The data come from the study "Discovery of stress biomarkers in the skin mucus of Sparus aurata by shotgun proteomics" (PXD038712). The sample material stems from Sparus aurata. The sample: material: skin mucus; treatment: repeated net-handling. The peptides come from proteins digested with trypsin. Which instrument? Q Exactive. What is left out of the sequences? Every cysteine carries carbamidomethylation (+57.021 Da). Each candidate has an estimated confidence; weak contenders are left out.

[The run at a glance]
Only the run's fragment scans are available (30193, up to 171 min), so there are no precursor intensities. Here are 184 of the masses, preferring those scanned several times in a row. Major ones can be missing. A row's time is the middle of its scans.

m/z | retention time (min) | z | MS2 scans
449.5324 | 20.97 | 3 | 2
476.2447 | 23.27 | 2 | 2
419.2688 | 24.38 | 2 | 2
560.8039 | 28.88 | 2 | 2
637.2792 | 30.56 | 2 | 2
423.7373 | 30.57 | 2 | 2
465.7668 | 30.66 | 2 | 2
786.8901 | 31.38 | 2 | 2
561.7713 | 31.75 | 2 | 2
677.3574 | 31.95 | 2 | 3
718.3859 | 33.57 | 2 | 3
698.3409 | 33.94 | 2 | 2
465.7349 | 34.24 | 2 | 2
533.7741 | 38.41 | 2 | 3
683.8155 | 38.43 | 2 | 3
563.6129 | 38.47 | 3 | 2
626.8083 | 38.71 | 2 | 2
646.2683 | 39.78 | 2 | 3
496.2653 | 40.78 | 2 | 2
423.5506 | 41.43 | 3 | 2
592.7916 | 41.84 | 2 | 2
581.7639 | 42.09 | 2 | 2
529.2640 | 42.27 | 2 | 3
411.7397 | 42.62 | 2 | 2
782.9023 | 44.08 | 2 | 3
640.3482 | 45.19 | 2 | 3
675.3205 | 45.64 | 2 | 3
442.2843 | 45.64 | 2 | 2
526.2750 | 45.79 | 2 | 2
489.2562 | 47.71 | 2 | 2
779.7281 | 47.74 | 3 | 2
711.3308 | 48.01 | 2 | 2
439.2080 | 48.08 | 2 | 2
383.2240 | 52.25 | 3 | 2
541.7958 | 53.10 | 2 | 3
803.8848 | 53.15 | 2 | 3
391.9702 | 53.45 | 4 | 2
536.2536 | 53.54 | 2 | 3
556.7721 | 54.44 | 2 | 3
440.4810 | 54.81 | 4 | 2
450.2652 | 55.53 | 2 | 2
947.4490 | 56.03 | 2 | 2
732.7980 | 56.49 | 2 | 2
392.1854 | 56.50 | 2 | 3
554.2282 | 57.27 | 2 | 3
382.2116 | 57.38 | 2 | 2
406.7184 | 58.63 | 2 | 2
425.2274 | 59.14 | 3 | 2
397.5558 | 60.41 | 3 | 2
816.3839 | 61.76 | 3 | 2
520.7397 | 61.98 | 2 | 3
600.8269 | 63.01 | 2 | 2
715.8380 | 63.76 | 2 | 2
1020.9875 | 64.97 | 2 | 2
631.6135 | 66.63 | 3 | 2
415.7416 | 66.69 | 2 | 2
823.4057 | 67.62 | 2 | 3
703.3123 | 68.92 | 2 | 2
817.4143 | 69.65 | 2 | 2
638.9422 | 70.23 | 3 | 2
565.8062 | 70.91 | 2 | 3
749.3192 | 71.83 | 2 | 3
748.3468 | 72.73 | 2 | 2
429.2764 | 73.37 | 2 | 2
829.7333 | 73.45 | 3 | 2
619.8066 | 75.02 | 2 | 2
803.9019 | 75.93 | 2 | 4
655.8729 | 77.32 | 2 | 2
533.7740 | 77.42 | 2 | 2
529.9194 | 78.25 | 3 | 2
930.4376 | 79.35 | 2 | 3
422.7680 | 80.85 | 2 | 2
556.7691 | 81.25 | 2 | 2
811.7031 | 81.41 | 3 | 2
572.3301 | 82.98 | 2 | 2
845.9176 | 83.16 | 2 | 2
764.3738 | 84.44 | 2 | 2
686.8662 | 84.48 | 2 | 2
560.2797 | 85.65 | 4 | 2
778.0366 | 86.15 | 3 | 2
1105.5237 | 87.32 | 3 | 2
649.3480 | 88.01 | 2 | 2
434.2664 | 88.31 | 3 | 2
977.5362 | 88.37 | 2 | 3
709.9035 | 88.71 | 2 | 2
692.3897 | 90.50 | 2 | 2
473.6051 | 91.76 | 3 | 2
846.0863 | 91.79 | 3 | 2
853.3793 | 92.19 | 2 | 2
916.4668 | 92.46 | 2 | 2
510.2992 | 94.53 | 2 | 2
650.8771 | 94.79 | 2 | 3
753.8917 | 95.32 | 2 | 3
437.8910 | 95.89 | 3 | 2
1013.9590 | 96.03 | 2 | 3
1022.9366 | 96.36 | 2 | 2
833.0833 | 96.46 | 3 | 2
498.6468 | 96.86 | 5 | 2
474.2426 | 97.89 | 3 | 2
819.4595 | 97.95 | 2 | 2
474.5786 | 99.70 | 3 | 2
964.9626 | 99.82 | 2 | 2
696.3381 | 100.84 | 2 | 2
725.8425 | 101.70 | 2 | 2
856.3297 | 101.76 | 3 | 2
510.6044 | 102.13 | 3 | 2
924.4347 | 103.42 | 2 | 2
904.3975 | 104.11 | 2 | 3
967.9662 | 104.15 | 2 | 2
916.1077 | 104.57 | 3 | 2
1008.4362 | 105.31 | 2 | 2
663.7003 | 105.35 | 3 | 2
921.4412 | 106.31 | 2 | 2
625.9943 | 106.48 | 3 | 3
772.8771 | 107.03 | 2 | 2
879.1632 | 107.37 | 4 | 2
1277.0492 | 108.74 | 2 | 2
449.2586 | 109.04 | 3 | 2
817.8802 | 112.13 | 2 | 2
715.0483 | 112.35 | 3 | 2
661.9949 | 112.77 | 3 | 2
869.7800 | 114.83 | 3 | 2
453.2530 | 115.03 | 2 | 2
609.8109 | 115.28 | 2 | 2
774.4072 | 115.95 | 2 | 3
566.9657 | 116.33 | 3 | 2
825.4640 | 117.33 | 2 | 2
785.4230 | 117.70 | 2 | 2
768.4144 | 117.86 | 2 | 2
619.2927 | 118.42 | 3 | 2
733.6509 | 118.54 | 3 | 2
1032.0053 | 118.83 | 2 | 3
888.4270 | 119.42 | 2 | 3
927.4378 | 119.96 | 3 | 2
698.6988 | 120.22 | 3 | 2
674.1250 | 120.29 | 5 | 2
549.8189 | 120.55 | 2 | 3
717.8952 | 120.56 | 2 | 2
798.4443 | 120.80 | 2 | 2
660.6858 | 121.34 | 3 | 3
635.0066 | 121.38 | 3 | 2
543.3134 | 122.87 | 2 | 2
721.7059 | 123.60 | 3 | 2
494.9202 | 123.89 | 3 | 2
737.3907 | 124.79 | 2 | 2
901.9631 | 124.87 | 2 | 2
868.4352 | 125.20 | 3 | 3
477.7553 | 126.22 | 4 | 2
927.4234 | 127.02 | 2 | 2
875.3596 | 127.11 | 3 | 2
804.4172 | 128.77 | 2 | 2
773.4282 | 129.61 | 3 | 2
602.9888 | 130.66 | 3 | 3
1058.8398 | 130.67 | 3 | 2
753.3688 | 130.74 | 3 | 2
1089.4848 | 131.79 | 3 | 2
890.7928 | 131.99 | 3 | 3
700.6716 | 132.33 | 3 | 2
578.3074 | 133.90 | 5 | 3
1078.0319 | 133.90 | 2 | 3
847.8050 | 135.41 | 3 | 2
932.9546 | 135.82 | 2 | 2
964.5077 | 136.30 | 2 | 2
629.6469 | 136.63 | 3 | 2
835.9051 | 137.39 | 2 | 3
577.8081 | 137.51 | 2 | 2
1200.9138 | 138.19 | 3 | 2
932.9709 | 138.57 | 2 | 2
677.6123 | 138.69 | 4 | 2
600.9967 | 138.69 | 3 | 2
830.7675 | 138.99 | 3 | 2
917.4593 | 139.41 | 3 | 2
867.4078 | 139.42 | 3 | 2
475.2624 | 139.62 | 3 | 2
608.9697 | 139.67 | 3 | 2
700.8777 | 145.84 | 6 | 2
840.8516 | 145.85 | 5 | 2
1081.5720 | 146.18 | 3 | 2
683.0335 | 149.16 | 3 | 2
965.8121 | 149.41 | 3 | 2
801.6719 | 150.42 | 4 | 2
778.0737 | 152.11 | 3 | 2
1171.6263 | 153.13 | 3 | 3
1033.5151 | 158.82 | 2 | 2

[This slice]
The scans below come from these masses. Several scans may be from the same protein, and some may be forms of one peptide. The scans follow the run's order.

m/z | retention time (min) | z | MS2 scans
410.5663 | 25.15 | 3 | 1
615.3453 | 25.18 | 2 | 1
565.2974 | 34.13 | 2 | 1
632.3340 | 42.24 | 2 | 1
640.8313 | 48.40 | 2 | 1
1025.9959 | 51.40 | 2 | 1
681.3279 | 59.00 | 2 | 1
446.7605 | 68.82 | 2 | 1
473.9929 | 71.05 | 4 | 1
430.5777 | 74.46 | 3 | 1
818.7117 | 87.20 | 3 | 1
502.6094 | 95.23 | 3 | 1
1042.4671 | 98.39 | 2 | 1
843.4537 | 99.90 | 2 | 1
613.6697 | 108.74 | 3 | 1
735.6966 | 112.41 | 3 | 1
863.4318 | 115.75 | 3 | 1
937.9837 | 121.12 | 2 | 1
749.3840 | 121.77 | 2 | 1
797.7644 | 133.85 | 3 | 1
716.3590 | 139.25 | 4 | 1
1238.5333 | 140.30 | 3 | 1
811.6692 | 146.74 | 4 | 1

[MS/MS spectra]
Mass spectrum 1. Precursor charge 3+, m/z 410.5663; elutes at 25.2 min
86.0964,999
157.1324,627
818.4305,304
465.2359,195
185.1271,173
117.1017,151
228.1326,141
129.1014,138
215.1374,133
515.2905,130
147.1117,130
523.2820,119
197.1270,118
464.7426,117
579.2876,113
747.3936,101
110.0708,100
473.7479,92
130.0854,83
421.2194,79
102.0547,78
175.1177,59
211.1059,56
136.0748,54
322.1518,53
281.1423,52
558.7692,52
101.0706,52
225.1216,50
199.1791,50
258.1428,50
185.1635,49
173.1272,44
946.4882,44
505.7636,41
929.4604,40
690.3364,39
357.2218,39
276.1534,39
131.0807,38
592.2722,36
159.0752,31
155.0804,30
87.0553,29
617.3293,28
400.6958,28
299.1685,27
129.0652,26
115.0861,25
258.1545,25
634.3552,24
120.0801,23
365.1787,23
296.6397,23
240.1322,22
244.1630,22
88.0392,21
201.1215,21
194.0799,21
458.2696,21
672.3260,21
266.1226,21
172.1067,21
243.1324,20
Marked peaks:
147.11: y1+ +K
276.15: y2+ +E
747.39: y6+
818.43: y7+ +A
946.49: y8+ +Q
473.75: y8++
523.28: y9++ +V
185.13: b2+ +AI
129.10: y1-H2O+
130.09: y1-NH3+
258.14: y2-H2O+
929.46: y8-NH3+
464.74: y8-H2O++
465.24: y8-NH3++
157.13: a2+
131.08: int(AS-CO)
159.08: int(AS)
228.13: int(VQ)
299.17: int(VQA)
86.10: Imm-L/I
101.07: Imm-Q
102.05: Imm-E
Candidate peptides: {"AIVQASVREEK": "firm"}

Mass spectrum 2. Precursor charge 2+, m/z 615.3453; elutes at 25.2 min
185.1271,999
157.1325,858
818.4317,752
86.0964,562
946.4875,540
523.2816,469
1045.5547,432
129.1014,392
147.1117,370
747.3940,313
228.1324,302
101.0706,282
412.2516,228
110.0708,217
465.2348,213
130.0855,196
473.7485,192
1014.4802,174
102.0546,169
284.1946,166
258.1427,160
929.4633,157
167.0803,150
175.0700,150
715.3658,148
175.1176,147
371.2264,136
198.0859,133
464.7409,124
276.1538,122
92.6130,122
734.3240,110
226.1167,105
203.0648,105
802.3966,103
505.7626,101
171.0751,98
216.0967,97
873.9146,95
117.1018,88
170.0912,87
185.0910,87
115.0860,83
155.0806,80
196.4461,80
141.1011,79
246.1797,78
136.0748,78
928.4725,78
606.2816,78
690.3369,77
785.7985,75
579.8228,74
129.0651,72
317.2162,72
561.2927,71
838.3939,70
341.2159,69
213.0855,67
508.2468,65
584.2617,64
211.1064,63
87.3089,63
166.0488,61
The same neutral mass as scan 1, in a different charge state and at about the same time. Shared peaks include scan 1's b2+, y1+, y2+, y6+, y7+, y8+, y8++ and y9++.
Marked peaks:
147.11: y1+ +K
276.15: y2+ +E
561.29: y4+ +RE
747.39: y6+ +SV
818.43: y7+ +A
946.49: y8+ +Q
473.75: y8++
1045.55: y9+ +V
523.28: y9++
579.82: y10++ +I
185.13: b2+ +AI
284.19: b3+ +V
412.25: b4+ +Q
129.10: y1-H2O+
130.09: y1-NH3+
258.14: y2-H2O+
928.47: y8-H2O+
929.46: y8-NH3+
464.74: y8-H2O++
465.23: y8-NH3++
157.13: a2+
228.13: int(VQ)
341.22: int(IVQ)
86.10: Imm-L/I
101.07: Imm-Q
102.05: Imm-E
Candidate peptides: {"AIVQASVREEK": "firm"}

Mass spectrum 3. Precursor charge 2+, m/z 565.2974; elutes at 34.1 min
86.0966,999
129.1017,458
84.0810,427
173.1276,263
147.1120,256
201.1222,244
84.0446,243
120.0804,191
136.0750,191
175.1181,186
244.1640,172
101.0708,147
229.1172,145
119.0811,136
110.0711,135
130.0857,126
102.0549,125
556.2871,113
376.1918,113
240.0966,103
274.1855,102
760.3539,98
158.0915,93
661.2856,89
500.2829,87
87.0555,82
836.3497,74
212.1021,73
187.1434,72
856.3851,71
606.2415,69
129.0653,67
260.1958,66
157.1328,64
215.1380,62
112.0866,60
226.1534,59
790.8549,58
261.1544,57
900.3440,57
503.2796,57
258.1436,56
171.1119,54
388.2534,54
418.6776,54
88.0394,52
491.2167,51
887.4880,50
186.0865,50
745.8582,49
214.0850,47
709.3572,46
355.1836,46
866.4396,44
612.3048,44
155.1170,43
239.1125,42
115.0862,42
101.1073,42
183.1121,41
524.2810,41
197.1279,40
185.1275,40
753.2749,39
Marked peaks:
147.11: y1+ +K
260.20: y2+ +L
388.25: y4+ +GA
503.28: y5+ +D
129.10: y1-H2O+
130.09: y1-NH3+
239.11: b2-H2O+
240.10: b2-NH3+
101.07: a1+
556.29: parent-H2O++
84.04: Imm-E-H2O
84.08: Imm-K-NH3
86.10: Imm-L/I
88.04: Imm-D
101.11: Imm-K
102.05: Imm-E
Candidate peptides: {"QQQELDGALK": "good"}

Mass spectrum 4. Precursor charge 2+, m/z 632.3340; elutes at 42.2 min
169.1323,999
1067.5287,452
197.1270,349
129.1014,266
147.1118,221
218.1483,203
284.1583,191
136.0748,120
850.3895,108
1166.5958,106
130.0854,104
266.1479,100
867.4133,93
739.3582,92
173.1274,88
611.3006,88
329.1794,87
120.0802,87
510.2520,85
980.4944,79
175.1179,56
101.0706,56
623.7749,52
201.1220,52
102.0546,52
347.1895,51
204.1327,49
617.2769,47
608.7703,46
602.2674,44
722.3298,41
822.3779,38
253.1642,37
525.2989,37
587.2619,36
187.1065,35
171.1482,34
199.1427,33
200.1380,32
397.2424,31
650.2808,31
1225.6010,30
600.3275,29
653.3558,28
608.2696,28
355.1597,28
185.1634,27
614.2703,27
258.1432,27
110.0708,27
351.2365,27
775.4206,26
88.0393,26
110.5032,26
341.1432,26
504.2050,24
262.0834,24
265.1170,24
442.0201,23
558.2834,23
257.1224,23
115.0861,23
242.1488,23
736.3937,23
Marked peaks:
147.11: y1+ +K
218.15: y2+ +A
347.19: y3+ +E
510.25: y4+ +Y
611.30: y5+ +T
739.36: y6+ +Q
867.41: y7+ +Q
980.49: y8+ +L
1067.53: y9+ +S
1166.60: y10+ +V
197.13: b2+ +PV
284.16: b3+ +S
397.24: b4+ +L
525.30: b5+ +Q
653.36: b6+ +Q
129.10: y1-H2O+
130.09: y1-NH3+
200.14: y2-H2O+
201.12: y2-NH3+
329.18: y3-H2O+
722.33: y6-NH3+
850.39: y7-NH3+
266.15: b3-H2O+
736.39: b7-H2O+
169.13: a2+
187.11: int(VS)
242.15: int(LQ)
257.12: int(QQ)
265.12: int(TY)
101.07: Imm-Q
102.05: Imm-E
136.07: Imm-Y
Candidate peptides: {"PVSLQQTYEAK": "firm"}

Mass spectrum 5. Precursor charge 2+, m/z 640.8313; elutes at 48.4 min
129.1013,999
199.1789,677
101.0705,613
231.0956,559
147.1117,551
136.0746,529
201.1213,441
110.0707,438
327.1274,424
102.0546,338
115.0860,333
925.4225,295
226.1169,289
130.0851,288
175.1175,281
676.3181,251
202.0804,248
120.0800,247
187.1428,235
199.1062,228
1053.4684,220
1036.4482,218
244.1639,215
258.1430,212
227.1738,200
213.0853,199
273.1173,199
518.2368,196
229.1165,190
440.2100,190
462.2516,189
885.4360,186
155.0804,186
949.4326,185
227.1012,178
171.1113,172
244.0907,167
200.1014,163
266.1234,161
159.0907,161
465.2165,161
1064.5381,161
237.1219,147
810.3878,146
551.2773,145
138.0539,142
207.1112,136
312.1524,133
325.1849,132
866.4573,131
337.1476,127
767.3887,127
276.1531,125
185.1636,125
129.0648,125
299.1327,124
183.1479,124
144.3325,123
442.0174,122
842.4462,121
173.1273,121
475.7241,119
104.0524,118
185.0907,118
Marked peaks:
147.11: y1+ +K
276.15: y2+ +E
462.25: y4+ +SV
810.39: y7+ +ANY
925.42: y8+ +D
1053.47: y9+ +Q
227.17: b2+ +LL
129.10: y1-H2O+
130.09: y1-NH3+
258.14: y2-H2O+
1036.45: y9-NH3+
518.24: y9-H2O++
199.18: a2+
101.07: Imm-Q
102.05: Imm-E
136.07: Imm-Y
Candidate peptides: {"LLQDANYSVEK with an M+1 precursor": "good"}

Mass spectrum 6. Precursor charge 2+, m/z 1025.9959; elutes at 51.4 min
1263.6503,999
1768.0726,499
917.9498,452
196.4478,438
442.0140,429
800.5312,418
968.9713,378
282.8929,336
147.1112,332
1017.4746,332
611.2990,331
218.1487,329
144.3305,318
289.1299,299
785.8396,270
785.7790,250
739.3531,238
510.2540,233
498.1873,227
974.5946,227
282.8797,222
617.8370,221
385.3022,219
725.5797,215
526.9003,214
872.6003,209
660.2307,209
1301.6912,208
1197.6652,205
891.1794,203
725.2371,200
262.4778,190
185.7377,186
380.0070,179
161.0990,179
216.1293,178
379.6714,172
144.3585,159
Compared with scan 4, the neutral mass is about 787.32 Da heavier. Shared peaks include that scan's y1+, y2+, y4+, y5+ and y6+.
Marked peaks:
147.11: y1+ +K
218.15: y2+ +A
510.25: y4+ +YE
611.30: y5+ +T
739.35: y6+ +Q
1263.65: y11+
917.95: y16++
660.23: b6+
1017.47: parent-NH3++
Candidate peptides: {"DTGPECKPVSLQQTYEAK": "good"}

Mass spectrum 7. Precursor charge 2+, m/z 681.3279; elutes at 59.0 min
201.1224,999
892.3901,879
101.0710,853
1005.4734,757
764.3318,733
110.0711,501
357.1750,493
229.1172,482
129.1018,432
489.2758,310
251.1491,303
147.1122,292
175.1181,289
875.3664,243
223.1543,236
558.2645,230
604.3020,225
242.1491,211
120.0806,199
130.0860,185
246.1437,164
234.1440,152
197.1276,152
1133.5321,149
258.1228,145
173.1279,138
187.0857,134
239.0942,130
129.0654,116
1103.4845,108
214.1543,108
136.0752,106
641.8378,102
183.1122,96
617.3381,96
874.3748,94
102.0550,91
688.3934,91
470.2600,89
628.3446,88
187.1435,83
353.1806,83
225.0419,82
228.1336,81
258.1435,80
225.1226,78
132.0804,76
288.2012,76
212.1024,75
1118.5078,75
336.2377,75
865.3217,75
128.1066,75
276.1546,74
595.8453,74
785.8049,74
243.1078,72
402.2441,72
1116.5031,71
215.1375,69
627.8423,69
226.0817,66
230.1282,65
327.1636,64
Marked peaks:
175.12: y1+ +R
288.20: y2+ +I
402.24: y3+ +N
489.28: y4+ +S
604.30: y5+ +D
764.33: y6+ +C
892.39: y7+ +Q
1005.47: y8+ +L
1133.53: y9+ +Q
229.12: b2+ +DL
357.18: b3+ +Q
470.26: b4+ +L
874.37: y7-H2O+
875.37: y7-NH3+
1116.50: y9-NH3+
558.26: y9-H2O++
201.12: a2+
214.15: int(LQ-CO)
228.13: int(NI)
242.15: int(LQ)
101.07: Imm-Q
Candidate peptides: {"DLQLQCDSNIR": "firm"}

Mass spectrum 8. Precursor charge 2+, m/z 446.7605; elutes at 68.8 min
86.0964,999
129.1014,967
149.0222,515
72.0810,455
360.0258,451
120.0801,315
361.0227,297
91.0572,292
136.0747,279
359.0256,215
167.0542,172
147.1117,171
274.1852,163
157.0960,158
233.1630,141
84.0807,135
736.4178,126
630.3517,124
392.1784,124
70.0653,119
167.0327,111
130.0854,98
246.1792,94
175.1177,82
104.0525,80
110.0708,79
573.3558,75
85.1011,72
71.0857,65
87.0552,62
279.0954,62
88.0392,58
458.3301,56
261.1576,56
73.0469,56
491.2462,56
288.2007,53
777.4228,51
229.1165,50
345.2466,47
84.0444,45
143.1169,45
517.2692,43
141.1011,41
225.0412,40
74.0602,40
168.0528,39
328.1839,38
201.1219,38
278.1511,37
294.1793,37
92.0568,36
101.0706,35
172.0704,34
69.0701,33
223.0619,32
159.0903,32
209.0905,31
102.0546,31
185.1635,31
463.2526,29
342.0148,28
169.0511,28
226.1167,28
Marked peaks:
147.11: y1+ +K
246.18: y2+ +V
345.25: y3+ +V
458.33: y4+ +I
573.36: y5+ +D
736.42: y6+ +Y
157.10: b2+ +GV
130.09: y1-NH3+
129.10: a2+
201.12: int(DI-CO)
229.12: int(DI)
279.10: int(YD)
328.18: int(DIV)
392.18: int(YDI)
491.25: int(VYDI)
72.08: Imm-V
84.08: Imm-K-NH3
86.10: Imm-L/I
88.04: Imm-D
136.07: Imm-Y
Candidate peptides: {"GVYDIVVK": "firm"}

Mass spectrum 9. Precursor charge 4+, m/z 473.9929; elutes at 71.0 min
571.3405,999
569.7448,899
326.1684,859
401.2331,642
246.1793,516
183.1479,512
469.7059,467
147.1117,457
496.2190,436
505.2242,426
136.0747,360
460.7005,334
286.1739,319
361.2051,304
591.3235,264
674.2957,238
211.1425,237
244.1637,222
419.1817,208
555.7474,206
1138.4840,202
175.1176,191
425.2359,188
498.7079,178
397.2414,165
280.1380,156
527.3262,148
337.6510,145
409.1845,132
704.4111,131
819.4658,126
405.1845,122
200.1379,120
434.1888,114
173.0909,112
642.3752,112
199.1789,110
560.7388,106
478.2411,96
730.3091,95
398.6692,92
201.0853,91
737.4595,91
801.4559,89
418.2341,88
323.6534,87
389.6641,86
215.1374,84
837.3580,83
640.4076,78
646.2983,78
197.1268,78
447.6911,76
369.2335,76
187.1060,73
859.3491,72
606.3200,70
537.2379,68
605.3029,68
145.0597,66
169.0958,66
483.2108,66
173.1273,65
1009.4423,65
Marked peaks:
147.11: y1+ +K
246.18: y2+ +V
361.21: y3+ +D
571.34: y5+ +PI
286.17: y5++
642.38: y6+ +A
280.14: b3+ +AAH
409.18: b4+ +E
537.24: b6+ +AG
674.30: b7+ +H
337.65: b7++
837.36: b8+ +Y
419.18: b8++
469.71: b9++ +T
1009.44: b10+ +A
505.22: b10++
1138.48: b11+ +E
569.74: b11++
460.70: b9-H2O++
496.22: b10-H2O++
560.74: b11-H2O++
646.30: a7+
169.10: int(AP)
173.09: int(TA)
183.15: int(PI-CO)
201.09: int(EA)
211.14: int(PI)
326.17: int(PID)
425.24: int(PIDV)
136.07: Imm-Y
Candidate peptides: {"AAHEAGHYTAEIAPIDVK": "firm"}

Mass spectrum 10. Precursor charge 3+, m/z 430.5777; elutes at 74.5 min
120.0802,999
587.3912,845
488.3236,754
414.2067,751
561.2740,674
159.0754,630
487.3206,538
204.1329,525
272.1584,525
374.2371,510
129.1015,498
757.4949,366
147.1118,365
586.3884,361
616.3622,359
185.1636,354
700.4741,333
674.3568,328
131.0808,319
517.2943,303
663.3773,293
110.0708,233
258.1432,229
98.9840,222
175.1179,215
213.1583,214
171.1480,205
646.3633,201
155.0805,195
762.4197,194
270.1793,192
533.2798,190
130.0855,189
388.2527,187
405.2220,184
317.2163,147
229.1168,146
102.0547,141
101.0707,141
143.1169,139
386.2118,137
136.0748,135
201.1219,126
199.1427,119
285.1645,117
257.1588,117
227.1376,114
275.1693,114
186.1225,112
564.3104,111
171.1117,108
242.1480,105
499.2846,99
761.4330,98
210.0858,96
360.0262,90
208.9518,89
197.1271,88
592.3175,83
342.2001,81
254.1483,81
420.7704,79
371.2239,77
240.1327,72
Marked peaks:
147.11: y1+ +K
275.17: y2+ +Q
388.25: y3+ +L
517.29: y4+ +E
616.36: y5+ +V
285.16: b2+ +RQ
414.21: b3+ +E
561.27: b4+ +F
674.36: b5+ +L
129.10: y1-H2O+
130.09: y1-NH3+
257.16: y2-H2O+
258.14: y2-NH3+
371.22: y3-NH3+
499.28: y4-H2O+
386.21: a3+
533.28: a4+
646.36: a5+
342.20: int(LVE)
101.07: Imm-Q
102.05: Imm-E
120.08: Imm-F
Candidate peptides: {"RQEFLVELQK": "firm"}

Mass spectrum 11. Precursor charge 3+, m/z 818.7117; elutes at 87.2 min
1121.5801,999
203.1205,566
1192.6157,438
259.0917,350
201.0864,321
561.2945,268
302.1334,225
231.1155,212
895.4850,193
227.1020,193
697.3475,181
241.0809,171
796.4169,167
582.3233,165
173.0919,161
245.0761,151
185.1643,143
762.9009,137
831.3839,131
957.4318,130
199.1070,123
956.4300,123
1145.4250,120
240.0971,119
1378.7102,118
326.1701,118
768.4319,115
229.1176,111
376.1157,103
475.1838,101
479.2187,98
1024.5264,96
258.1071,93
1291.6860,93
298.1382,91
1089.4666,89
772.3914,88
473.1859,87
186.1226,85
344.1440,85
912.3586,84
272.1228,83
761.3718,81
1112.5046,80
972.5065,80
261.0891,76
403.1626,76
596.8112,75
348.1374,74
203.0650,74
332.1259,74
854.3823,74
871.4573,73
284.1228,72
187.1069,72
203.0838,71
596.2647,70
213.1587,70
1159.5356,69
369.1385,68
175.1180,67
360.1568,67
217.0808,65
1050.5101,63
Marked peaks:
582.32: y5+
697.35: y6+ +D
796.42: y7+ +V
895.49: y8+ +V
1024.53: y9+ +E
1121.58: y10+ +P
561.29: y10++
1192.62: y11+ +A
596.81: y11++
1291.69: y12+ +V
1378.71: y13+ +S
1112.50: y20++
231.12: b2+ +VM
360.16: b3+ +E
475.18: b4+ +D
1145.43: b10-H2O+
203.12: a2+
186.12: int(GK)
187.11: int(SV)
199.11: int(PE-CO)
203.07: int(DS)
217.08: int(ES)
227.10: int(PE)
229.12: int(VE)
241.08: int(EE-H2O)
245.08: int(ED)
259.09: int(EE)
261.09: int(ME)
284.12: int(VDS-H2O)
298.14: int(APE)
302.13: int(VDS)
326.17: int(PEV)
344.14: int(EDV)
376.12: int(MED)
473.19: int(EDVE)
Candidate peptides: {"VMEDVEEDESVAPEVVDSYGKK": "firm"}

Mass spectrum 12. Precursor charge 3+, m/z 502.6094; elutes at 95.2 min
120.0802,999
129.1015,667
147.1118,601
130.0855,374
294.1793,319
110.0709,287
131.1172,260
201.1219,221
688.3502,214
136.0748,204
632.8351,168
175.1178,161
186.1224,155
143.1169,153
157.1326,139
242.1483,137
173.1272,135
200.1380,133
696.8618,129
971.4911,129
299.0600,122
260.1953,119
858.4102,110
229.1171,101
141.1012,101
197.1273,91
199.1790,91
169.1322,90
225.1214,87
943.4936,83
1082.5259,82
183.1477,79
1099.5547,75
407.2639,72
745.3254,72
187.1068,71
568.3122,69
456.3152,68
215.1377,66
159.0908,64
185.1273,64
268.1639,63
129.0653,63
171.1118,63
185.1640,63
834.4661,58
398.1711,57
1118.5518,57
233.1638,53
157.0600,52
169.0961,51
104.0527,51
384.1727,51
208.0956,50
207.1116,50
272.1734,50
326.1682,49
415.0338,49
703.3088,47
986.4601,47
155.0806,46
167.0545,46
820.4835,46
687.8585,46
Marked peaks:
147.11: y1+ +K
294.18: y2+ +F
407.26: y3+ +L
568.31: y9++
632.84: y10++ +E
696.86: y11++ +Q
242.15: b2+ +LQ
986.46: b8+
1099.55: b9+ +L
129.10: y1-H2O+
130.09: y1-NH3+
687.86: y11-H2O++
688.35: y11-NH3++
225.12: b2-NH3+
1082.53: b9-NH3+
120.08: Imm-F
Candidate peptides: {"LQEACRDILLFK": "firm"}

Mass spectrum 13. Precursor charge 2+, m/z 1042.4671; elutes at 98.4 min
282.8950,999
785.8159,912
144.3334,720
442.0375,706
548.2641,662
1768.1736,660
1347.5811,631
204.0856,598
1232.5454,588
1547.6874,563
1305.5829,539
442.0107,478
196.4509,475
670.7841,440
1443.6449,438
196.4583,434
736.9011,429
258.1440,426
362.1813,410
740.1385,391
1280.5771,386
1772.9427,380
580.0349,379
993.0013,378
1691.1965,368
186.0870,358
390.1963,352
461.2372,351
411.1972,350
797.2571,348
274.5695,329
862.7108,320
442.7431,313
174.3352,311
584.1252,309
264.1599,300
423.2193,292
Marked peaks: -
Candidate peptides: unknown

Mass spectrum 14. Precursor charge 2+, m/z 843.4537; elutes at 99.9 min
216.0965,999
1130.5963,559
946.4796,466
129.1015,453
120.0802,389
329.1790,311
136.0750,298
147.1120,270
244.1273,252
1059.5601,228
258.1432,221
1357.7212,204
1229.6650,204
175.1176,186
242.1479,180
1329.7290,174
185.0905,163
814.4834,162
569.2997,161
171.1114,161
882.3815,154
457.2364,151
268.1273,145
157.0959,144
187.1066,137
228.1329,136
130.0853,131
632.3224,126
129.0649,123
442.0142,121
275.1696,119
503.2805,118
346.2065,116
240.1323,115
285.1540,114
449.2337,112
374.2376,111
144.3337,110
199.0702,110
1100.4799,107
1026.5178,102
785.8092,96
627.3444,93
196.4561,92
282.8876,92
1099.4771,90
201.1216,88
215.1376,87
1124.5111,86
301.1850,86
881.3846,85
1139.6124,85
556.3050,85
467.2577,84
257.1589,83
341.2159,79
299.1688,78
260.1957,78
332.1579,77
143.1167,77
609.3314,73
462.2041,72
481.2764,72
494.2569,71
Marked peaks:
147.11: y1+ +K
275.17: y2+ +Q
374.24: y3+ +V
503.28: y4+ +E
632.32: y5+ +E
946.48: y8+ +SQV
1059.56: y9+ +L
1130.60: y10+ +A
1229.67: y11+ +V
1357.72: y12+ +Q
216.10: b2+ +TN
329.18: b3+ +I
457.24: b4+ +Q
556.31: b5+ +V
627.34: b6+ +A
129.10: y1-H2O+
130.09: y1-NH3+
257.16: y2-H2O+
258.14: y2-NH3+
199.07: b2-NH3+
609.33: b6-H2O+
301.19: a3+
143.12: int(VA-CO)
171.11: int(VA)
201.12: int(LS)
228.13: int(NI)
242.15: int(IQ)
299.17: int(QVA)
341.22: int(IQV)
Candidate peptides: {"TNIQVALSQVEEVQK": "firm"}

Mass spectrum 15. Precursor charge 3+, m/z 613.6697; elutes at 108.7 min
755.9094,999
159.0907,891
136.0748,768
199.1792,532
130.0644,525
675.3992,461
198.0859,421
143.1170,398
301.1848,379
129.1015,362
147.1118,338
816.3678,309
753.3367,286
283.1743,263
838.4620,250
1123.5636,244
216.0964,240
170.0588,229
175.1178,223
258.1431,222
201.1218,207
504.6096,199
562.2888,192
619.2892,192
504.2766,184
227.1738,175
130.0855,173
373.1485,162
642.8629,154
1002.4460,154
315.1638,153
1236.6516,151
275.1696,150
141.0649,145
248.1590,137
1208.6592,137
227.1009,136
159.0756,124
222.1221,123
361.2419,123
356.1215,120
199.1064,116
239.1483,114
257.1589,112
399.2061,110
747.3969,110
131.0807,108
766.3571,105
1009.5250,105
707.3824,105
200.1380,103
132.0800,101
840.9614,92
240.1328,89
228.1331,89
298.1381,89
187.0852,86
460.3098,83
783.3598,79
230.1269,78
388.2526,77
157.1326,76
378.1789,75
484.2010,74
Marked peaks:
147.11: y1+ +K
275.17: y2+ +Q
388.25: y3+ +I
642.86: y11++
707.38: y12++ +E
755.91: y13++ +P
840.96: y15++ +GI
159.08: b2+ +GT
216.10: b3+ +G
129.10: y1-H2O+
130.09: y1-NH3+
257.16: y2-H2O+
258.14: y2-NH3+
747.40: y13-NH3++
141.06: b2-H2O+
198.09: b3-H2O+
131.08: a2+
298.14: int(PEA)
Candidate peptides: {"GTGIPEAVDRDLLNIQK": "firm"}
Likely also present: KEENLSDWYSQVITK (3+), giving y2+ 248.16, y3+ 361.24, y4+ 460.31, y6+ 675.40, b7+ 816.37, y7+ 838.46, b8+ 1002.45

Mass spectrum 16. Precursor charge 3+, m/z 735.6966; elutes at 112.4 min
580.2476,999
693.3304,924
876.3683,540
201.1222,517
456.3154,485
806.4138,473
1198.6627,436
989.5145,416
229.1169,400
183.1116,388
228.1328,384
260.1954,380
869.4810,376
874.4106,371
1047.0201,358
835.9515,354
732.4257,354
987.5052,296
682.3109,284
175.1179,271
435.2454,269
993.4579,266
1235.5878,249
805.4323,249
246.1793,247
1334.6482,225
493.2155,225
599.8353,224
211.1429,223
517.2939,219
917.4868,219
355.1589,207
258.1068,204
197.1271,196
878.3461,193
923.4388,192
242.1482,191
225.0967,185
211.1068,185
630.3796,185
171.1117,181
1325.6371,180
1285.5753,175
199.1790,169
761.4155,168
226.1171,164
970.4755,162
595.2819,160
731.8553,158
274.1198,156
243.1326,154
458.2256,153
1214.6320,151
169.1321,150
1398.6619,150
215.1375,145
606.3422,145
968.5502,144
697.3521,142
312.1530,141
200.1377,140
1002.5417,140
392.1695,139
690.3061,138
Marked peaks:
175.12: y1+ +R
392.17: y3+ +GC
493.22: y4+ +T
580.25: y5+ +S
693.33: y6+ +I
806.41: y7+ +L
1325.64: y11+
731.86: y12++ +H
228.13: b2+ +LN
1285.58: b11+
1398.66: b12+ +L
211.11: b2-NH3+
200.14: a2+
Candidate peptides: {"LNDGTLQHYDQLLISTGCR with an M+1 precursor": "firm"}

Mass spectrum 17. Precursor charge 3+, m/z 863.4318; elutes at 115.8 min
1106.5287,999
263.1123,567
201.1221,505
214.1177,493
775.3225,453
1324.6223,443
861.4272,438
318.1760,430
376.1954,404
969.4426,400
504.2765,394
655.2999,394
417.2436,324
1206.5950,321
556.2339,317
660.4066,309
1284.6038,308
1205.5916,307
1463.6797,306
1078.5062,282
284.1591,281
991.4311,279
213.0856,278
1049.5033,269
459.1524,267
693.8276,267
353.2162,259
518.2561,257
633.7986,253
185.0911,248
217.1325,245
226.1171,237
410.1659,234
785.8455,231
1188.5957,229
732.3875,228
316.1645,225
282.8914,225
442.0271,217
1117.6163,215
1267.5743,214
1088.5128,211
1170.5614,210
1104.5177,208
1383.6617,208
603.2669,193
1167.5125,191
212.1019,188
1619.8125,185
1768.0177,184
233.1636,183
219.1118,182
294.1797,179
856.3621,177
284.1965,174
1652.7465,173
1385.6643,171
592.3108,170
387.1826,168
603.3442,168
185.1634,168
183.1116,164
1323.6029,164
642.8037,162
Marked peaks:
318.18: y3+ +GNK
417.24: y4+ +V
504.28: y5+ +S
603.34: y6+ +V
732.39: y7+ +E
861.43: y8+ +E
1049.50: y10+ +ST
1106.53: y11+ +G
1205.59: y12+ +V
1619.81: y16+
214.12: b2+ +VN
856.36: b8+
969.44: b9+ +L
1284.60: b12+ +PFA
642.80: b12++
1383.66: b13+ +V
1088.51: y11-H2O+
1078.51: y21-NH3++
1267.57: b12-NH3+
633.80: b12-H2O++
316.16: int(PFA)
1206.60: y12+ isotope
Candidate peptides: {"VNTTMN[Deamidated]GHLPFAVVGSTEEVSVGNK": "good"}

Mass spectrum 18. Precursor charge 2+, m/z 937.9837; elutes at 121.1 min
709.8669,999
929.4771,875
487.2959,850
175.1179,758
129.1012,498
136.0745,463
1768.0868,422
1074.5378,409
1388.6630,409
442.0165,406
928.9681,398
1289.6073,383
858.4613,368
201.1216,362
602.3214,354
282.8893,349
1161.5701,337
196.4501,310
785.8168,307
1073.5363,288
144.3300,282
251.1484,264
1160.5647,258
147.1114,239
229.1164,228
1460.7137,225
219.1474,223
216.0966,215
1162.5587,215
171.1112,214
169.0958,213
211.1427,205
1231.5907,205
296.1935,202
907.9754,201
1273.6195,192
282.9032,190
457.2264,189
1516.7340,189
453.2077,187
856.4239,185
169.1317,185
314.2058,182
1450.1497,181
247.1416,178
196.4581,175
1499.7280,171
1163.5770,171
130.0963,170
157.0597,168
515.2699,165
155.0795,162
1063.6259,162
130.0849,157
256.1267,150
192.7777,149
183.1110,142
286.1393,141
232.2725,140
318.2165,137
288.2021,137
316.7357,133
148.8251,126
Marked peaks:
175.12: y1+ +R
288.20: y2+ +L
487.30: y4+ +QA
602.32: y5+ +D
515.27: y9++
709.87: y12++ +IFE
229.12: b2+ +EV
457.23: b4+ +ID
1273.62: b11+
1388.66: b12+ +D
1516.73: b13+ +Q
856.42: y7-NH3+
201.12: a2+
314.21: a3+
928.97: parent-H2O++
286.14: int(EGV)
929.48: parent-H2O++ isotope
Candidate peptides: {"EVIDIFEGVRDDQALR": "firm"}

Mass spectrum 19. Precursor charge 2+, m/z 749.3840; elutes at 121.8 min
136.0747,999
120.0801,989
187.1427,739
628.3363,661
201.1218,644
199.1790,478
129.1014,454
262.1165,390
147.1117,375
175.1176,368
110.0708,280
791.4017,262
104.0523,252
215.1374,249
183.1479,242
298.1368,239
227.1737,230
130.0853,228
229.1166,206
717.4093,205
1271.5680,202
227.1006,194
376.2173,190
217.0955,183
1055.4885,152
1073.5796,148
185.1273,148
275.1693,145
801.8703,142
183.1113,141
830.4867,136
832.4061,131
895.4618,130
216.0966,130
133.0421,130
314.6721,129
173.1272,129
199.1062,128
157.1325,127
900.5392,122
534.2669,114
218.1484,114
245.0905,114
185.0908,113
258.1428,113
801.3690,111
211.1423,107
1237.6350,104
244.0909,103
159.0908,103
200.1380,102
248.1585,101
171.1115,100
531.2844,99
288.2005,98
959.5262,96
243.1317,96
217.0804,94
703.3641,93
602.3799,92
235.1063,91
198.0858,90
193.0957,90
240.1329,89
Marked peaks:
147.11: y1+ +K
218.15: y2+ +A
376.22: y4+ +SA
602.38: y6+ +LL
717.41: y7+ +D
830.49: y8+ +I
959.53: y9+ +E
1073.58: y10+ +N
262.12: b2+ +FN
129.10: y1-H2O+
130.09: y1-NH3+
200.14: y2-H2O+
201.12: y2-NH3+
245.09: b2-NH3+
120.08: Imm-F
136.07: Imm-Y
Candidate peptides: {"FNYNEIDLLSAAK": "firm"}

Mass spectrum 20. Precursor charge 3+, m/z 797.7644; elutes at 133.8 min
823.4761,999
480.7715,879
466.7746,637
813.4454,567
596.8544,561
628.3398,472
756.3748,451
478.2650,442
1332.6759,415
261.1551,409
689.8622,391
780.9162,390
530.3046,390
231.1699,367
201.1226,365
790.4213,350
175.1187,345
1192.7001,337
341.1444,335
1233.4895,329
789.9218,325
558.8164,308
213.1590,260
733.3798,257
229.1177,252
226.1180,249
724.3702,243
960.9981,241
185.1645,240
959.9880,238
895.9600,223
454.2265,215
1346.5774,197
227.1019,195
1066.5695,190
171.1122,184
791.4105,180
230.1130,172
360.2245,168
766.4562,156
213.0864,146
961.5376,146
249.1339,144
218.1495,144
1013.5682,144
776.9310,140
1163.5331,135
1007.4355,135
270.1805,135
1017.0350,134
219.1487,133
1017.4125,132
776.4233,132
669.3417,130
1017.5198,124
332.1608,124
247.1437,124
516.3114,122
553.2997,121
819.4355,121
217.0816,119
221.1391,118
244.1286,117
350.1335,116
Marked peaks:
261.16: y2+ +NK
360.22: y3+ +V
813.45: y7+
1013.57: y9+ +SL
1332.68: y12+ +GFD
766.46: b8+
823.48: b9+ +G
480.77: b10++ +H
530.30: b11++ +V
558.82: b12++ +G
689.86: b14++ +FD
733.38: b15++ +S
789.92: b16++ +L
895.96: b18++ +PD
959.99: b19++ +Q
244.13: y2-NH3+
724.37: b15-H2O++
780.92: b16-H2O++
341.14: int(PDQ)
350.13: int(FDS)
454.23: int(LPDQ)
553.30: int(PDQLV)
790.42: b16++ isotope
Candidate peptides: {"GARPLSLAGHVGFDSLPDQLVNK": "firm"}

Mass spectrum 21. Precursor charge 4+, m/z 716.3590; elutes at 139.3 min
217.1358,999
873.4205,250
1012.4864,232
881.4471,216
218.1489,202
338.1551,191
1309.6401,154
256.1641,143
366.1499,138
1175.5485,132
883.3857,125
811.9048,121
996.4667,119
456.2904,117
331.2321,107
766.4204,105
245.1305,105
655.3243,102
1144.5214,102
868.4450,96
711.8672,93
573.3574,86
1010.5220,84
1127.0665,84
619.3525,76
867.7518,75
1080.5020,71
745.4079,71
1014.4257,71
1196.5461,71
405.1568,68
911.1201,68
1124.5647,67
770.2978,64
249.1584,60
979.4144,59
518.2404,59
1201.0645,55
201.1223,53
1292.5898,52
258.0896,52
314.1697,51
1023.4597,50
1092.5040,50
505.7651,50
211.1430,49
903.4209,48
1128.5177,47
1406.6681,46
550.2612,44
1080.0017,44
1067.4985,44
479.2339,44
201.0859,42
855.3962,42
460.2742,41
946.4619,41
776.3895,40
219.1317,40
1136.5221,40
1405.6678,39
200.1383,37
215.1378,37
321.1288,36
Marked peaks:
218.15: y2+ +AK
331.23: y3+ +I
460.27: y4+ +E
573.36: y5+ +I
745.41: y7+ +GD
1010.52: y9+ +HQ
505.77: y9++
1124.56: y10+ +N
1309.64: y12+ +GQ
655.32: y12++
711.87: y13++ +I
776.39: y14++ +E
811.90: y15++ +A
868.45: y16++ +I
1127.07: y20++
873.42: y24+++
911.12: y25+++ +I
245.13: b2+ +MI
1014.43: b9+
200.14: y2-H2O+
201.12: y2-NH3+
1136.52: b21-H2O++
217.14: a2+
201.09: int(AE)
258.09: int(PC)
314.17: int(IAE)
366.15: int(GGNH)
405.16: int(PCF)
518.24: int(PCFI)
Candidate peptides: {"MIGGNHPCFIIAEIGQNHQGDIEIAK": "firm"}

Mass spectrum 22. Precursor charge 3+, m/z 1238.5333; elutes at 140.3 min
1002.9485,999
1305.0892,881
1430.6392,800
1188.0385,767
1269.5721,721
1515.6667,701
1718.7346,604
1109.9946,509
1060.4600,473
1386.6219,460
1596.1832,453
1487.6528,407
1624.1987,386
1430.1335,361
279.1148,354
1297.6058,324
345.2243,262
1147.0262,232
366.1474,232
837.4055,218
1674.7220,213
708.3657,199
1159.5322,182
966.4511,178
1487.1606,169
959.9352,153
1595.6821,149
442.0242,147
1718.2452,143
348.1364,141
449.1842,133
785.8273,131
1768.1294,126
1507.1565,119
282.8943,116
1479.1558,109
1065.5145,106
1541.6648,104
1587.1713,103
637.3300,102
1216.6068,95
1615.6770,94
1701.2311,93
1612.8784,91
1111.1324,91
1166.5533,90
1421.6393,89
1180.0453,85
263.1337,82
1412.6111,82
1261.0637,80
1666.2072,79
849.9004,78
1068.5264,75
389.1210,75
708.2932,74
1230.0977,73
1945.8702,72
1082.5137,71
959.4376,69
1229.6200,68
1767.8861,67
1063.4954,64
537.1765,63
Marked peaks:
345.22: y3+ +LGR
637.33: y5+ +YE
708.37: y6+ +A
837.41: y7+ +E
966.45: y8+ +E
1065.51: y9+ +V
1166.55: y10+ +T
1297.61: y11+ +M
1541.66: y13+ +ED
959.44: y16++ +GYR
1002.95: y17++ +S
1060.46: y18++ +D
1109.99: y19++ +V
1159.53: y20++ +V
1188.04: y21++ +G
1269.57: y22++ +Y
1305.09: y23++ +A
1386.62: y24++ +Y
1430.13: y25++ +S
1487.16: y26++ +N
1515.67: y27++ +G
1595.68: y28++ +C
1624.20: y29++ +G
1674.72: y30++ +T
1718.25: y31++ +S
279.11: b2+ +MF
366.15: b3+ +S
1261.06: y22-NH3++
1421.64: y25-NH3++
1507.16: y27-NH3++
1587.17: y28-NH3++
1615.68: y29-NH3++
1666.21: y30-NH3++
348.14: b3-H2O+
449.18: b4-H2O+
389.12: int(GCGN)
959.94: y16++ isotope
1430.64: y25++ isotope
1487.65: y26++ isotope
1596.18: y28++ isotope
Candidate peptides: {"MFSTGCGNSYAYGVVDSGYREDMTVEEAYELGR": "firm"}

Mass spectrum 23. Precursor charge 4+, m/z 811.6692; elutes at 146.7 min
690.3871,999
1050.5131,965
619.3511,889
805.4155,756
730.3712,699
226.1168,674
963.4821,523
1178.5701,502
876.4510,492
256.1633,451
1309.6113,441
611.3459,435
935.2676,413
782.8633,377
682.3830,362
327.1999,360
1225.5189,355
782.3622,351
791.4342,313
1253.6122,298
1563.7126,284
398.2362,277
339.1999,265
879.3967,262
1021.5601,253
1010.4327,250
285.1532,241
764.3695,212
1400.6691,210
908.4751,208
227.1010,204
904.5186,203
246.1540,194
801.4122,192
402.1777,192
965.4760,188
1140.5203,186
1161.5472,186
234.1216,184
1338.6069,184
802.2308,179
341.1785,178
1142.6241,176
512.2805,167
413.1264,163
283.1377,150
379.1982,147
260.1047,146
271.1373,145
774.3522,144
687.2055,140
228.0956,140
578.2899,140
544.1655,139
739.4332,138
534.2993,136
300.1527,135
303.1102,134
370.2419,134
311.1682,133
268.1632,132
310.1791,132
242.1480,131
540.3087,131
Marked peaks:
246.15: y2+ +AR
619.35: y5+ +PYI
310.18: y5++
690.39: y6+ +A
805.42: y7+ +D
876.45: y8+ +A
963.48: y9+ +S
1050.51: y10+ +S
1178.57: y11+ +Q
1309.61: y12+ +M
256.16: b3+ +AAL
327.20: b4+ +A
398.24: b5+ +A
512.28: b7+ +GG
611.35: b8+ +V
682.38: b9+ +A
908.48: b11+ +PE
1021.56: b12+ +L
1161.55: y11-NH3+
370.24: a5+
227.10: int(PE)
260.10: int(MQ)
268.16: int(VAP)
271.14: int(GNV)
285.15: int(AGGV)
303.11: int(MGN)
402.18: int(MGNV)
Candidate peptides: {"AALAAGGVAPELVNSVIMGNVMQSSADAPYIAR": "firm"}

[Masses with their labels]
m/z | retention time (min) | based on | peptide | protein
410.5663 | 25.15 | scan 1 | AIVQASVREEK | AIMP1
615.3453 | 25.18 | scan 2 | AIVQASVREEK | AIMP1
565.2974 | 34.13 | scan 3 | QQQELDGALK | SLK
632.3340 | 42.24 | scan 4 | PVSLQQTYEAK | SEPTIN10
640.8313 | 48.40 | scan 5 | LLQDANYSVEK with an M+1 precursor | CLPX
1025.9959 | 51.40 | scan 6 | DTGPECKPVSLQQTYEAK | SEPTIN10
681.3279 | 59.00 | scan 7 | DLQLQCDSNIR | SLK
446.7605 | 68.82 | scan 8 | GVYDIVVK | PRKAR2A
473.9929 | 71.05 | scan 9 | AAHEAGHYTAEIAPIDVK | ACAA2
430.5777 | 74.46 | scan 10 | RQEFLVELQK | SEPTIN10
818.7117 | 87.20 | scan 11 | VMEDVEEDESVAPEVVDSYGKK | NANS
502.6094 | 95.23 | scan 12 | LQEACRDILLFK | PRKAR2A
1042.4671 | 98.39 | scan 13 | not assigned | -
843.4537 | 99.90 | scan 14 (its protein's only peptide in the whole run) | TNIQVALSQVEEVQK | Direct IAP-binding protein with low pI (A0A671YJA3) (rests on one peptide)
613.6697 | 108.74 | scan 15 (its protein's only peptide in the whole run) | GTGIPEAVDRDLLNIQK | SETD6 (rests on one peptide)
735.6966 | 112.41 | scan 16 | LNDGTLQHYDQLLISTGCR with an M+1 precursor | aifm4
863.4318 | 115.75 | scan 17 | VNTTMN[Deamidated]GHLPFAVVGSTEEVSVGNK | SEPTIN10
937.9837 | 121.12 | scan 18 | EVIDIFEGVRDDQALR | SUCLG2
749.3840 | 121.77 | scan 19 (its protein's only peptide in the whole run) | FNYNEIDLLSAAK | TAB1 (rests on one peptide)
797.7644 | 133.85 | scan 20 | GARPLSLAGHVGFDSLPDQLVNK | SEPTIN10
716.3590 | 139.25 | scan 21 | MIGGNHPCFIIAEIGQNHQGDIEIAK | NANS
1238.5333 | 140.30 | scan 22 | MFSTGCGNSYAYGVVDSGYREDMTVEEAYELGR | PSMB8
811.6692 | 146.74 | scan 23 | AALAAGGVAPELVNSVIMGNVMQSSADAPYIAR | ACAA2

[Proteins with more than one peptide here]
- Scans 3 and 7: 2 peptides of non-specific serine/threonine protein kinase (SLK, A0A671WEK7). These scans cover residues 934-943 and 1102-1112 of its 1204 residues.
- Scans 4, 6, 10, 17 and 20: 5 peptides of Septin (SEPTIN10, A0A671WK05). These scans cover residues 13-35, 225-249 and 310-337 of its 431 residues.
- Scans 8 and 12: 2 peptides of cAMP-dependent protein kinase type II-alpha regulatory subunit (PRKAR2A, A0A671YT49). These scans cover residues 125-136 and 188-195 of its 402 residues.
- Scans 9 and 23: 2 peptides of 3-ketoacyl-CoA thiolase, mitochondrial (ACAA2, A0A0B4KJJ6). These scans cover residues 39-71 and 192-209 of its 396 residues.
- Scans 11 and 21: 2 peptides of N-acetylneuraminate-9-phosphate synthase (NANS, A0A671UX62). These scans cover residues 12-37 and 335-356 of its 359 residues.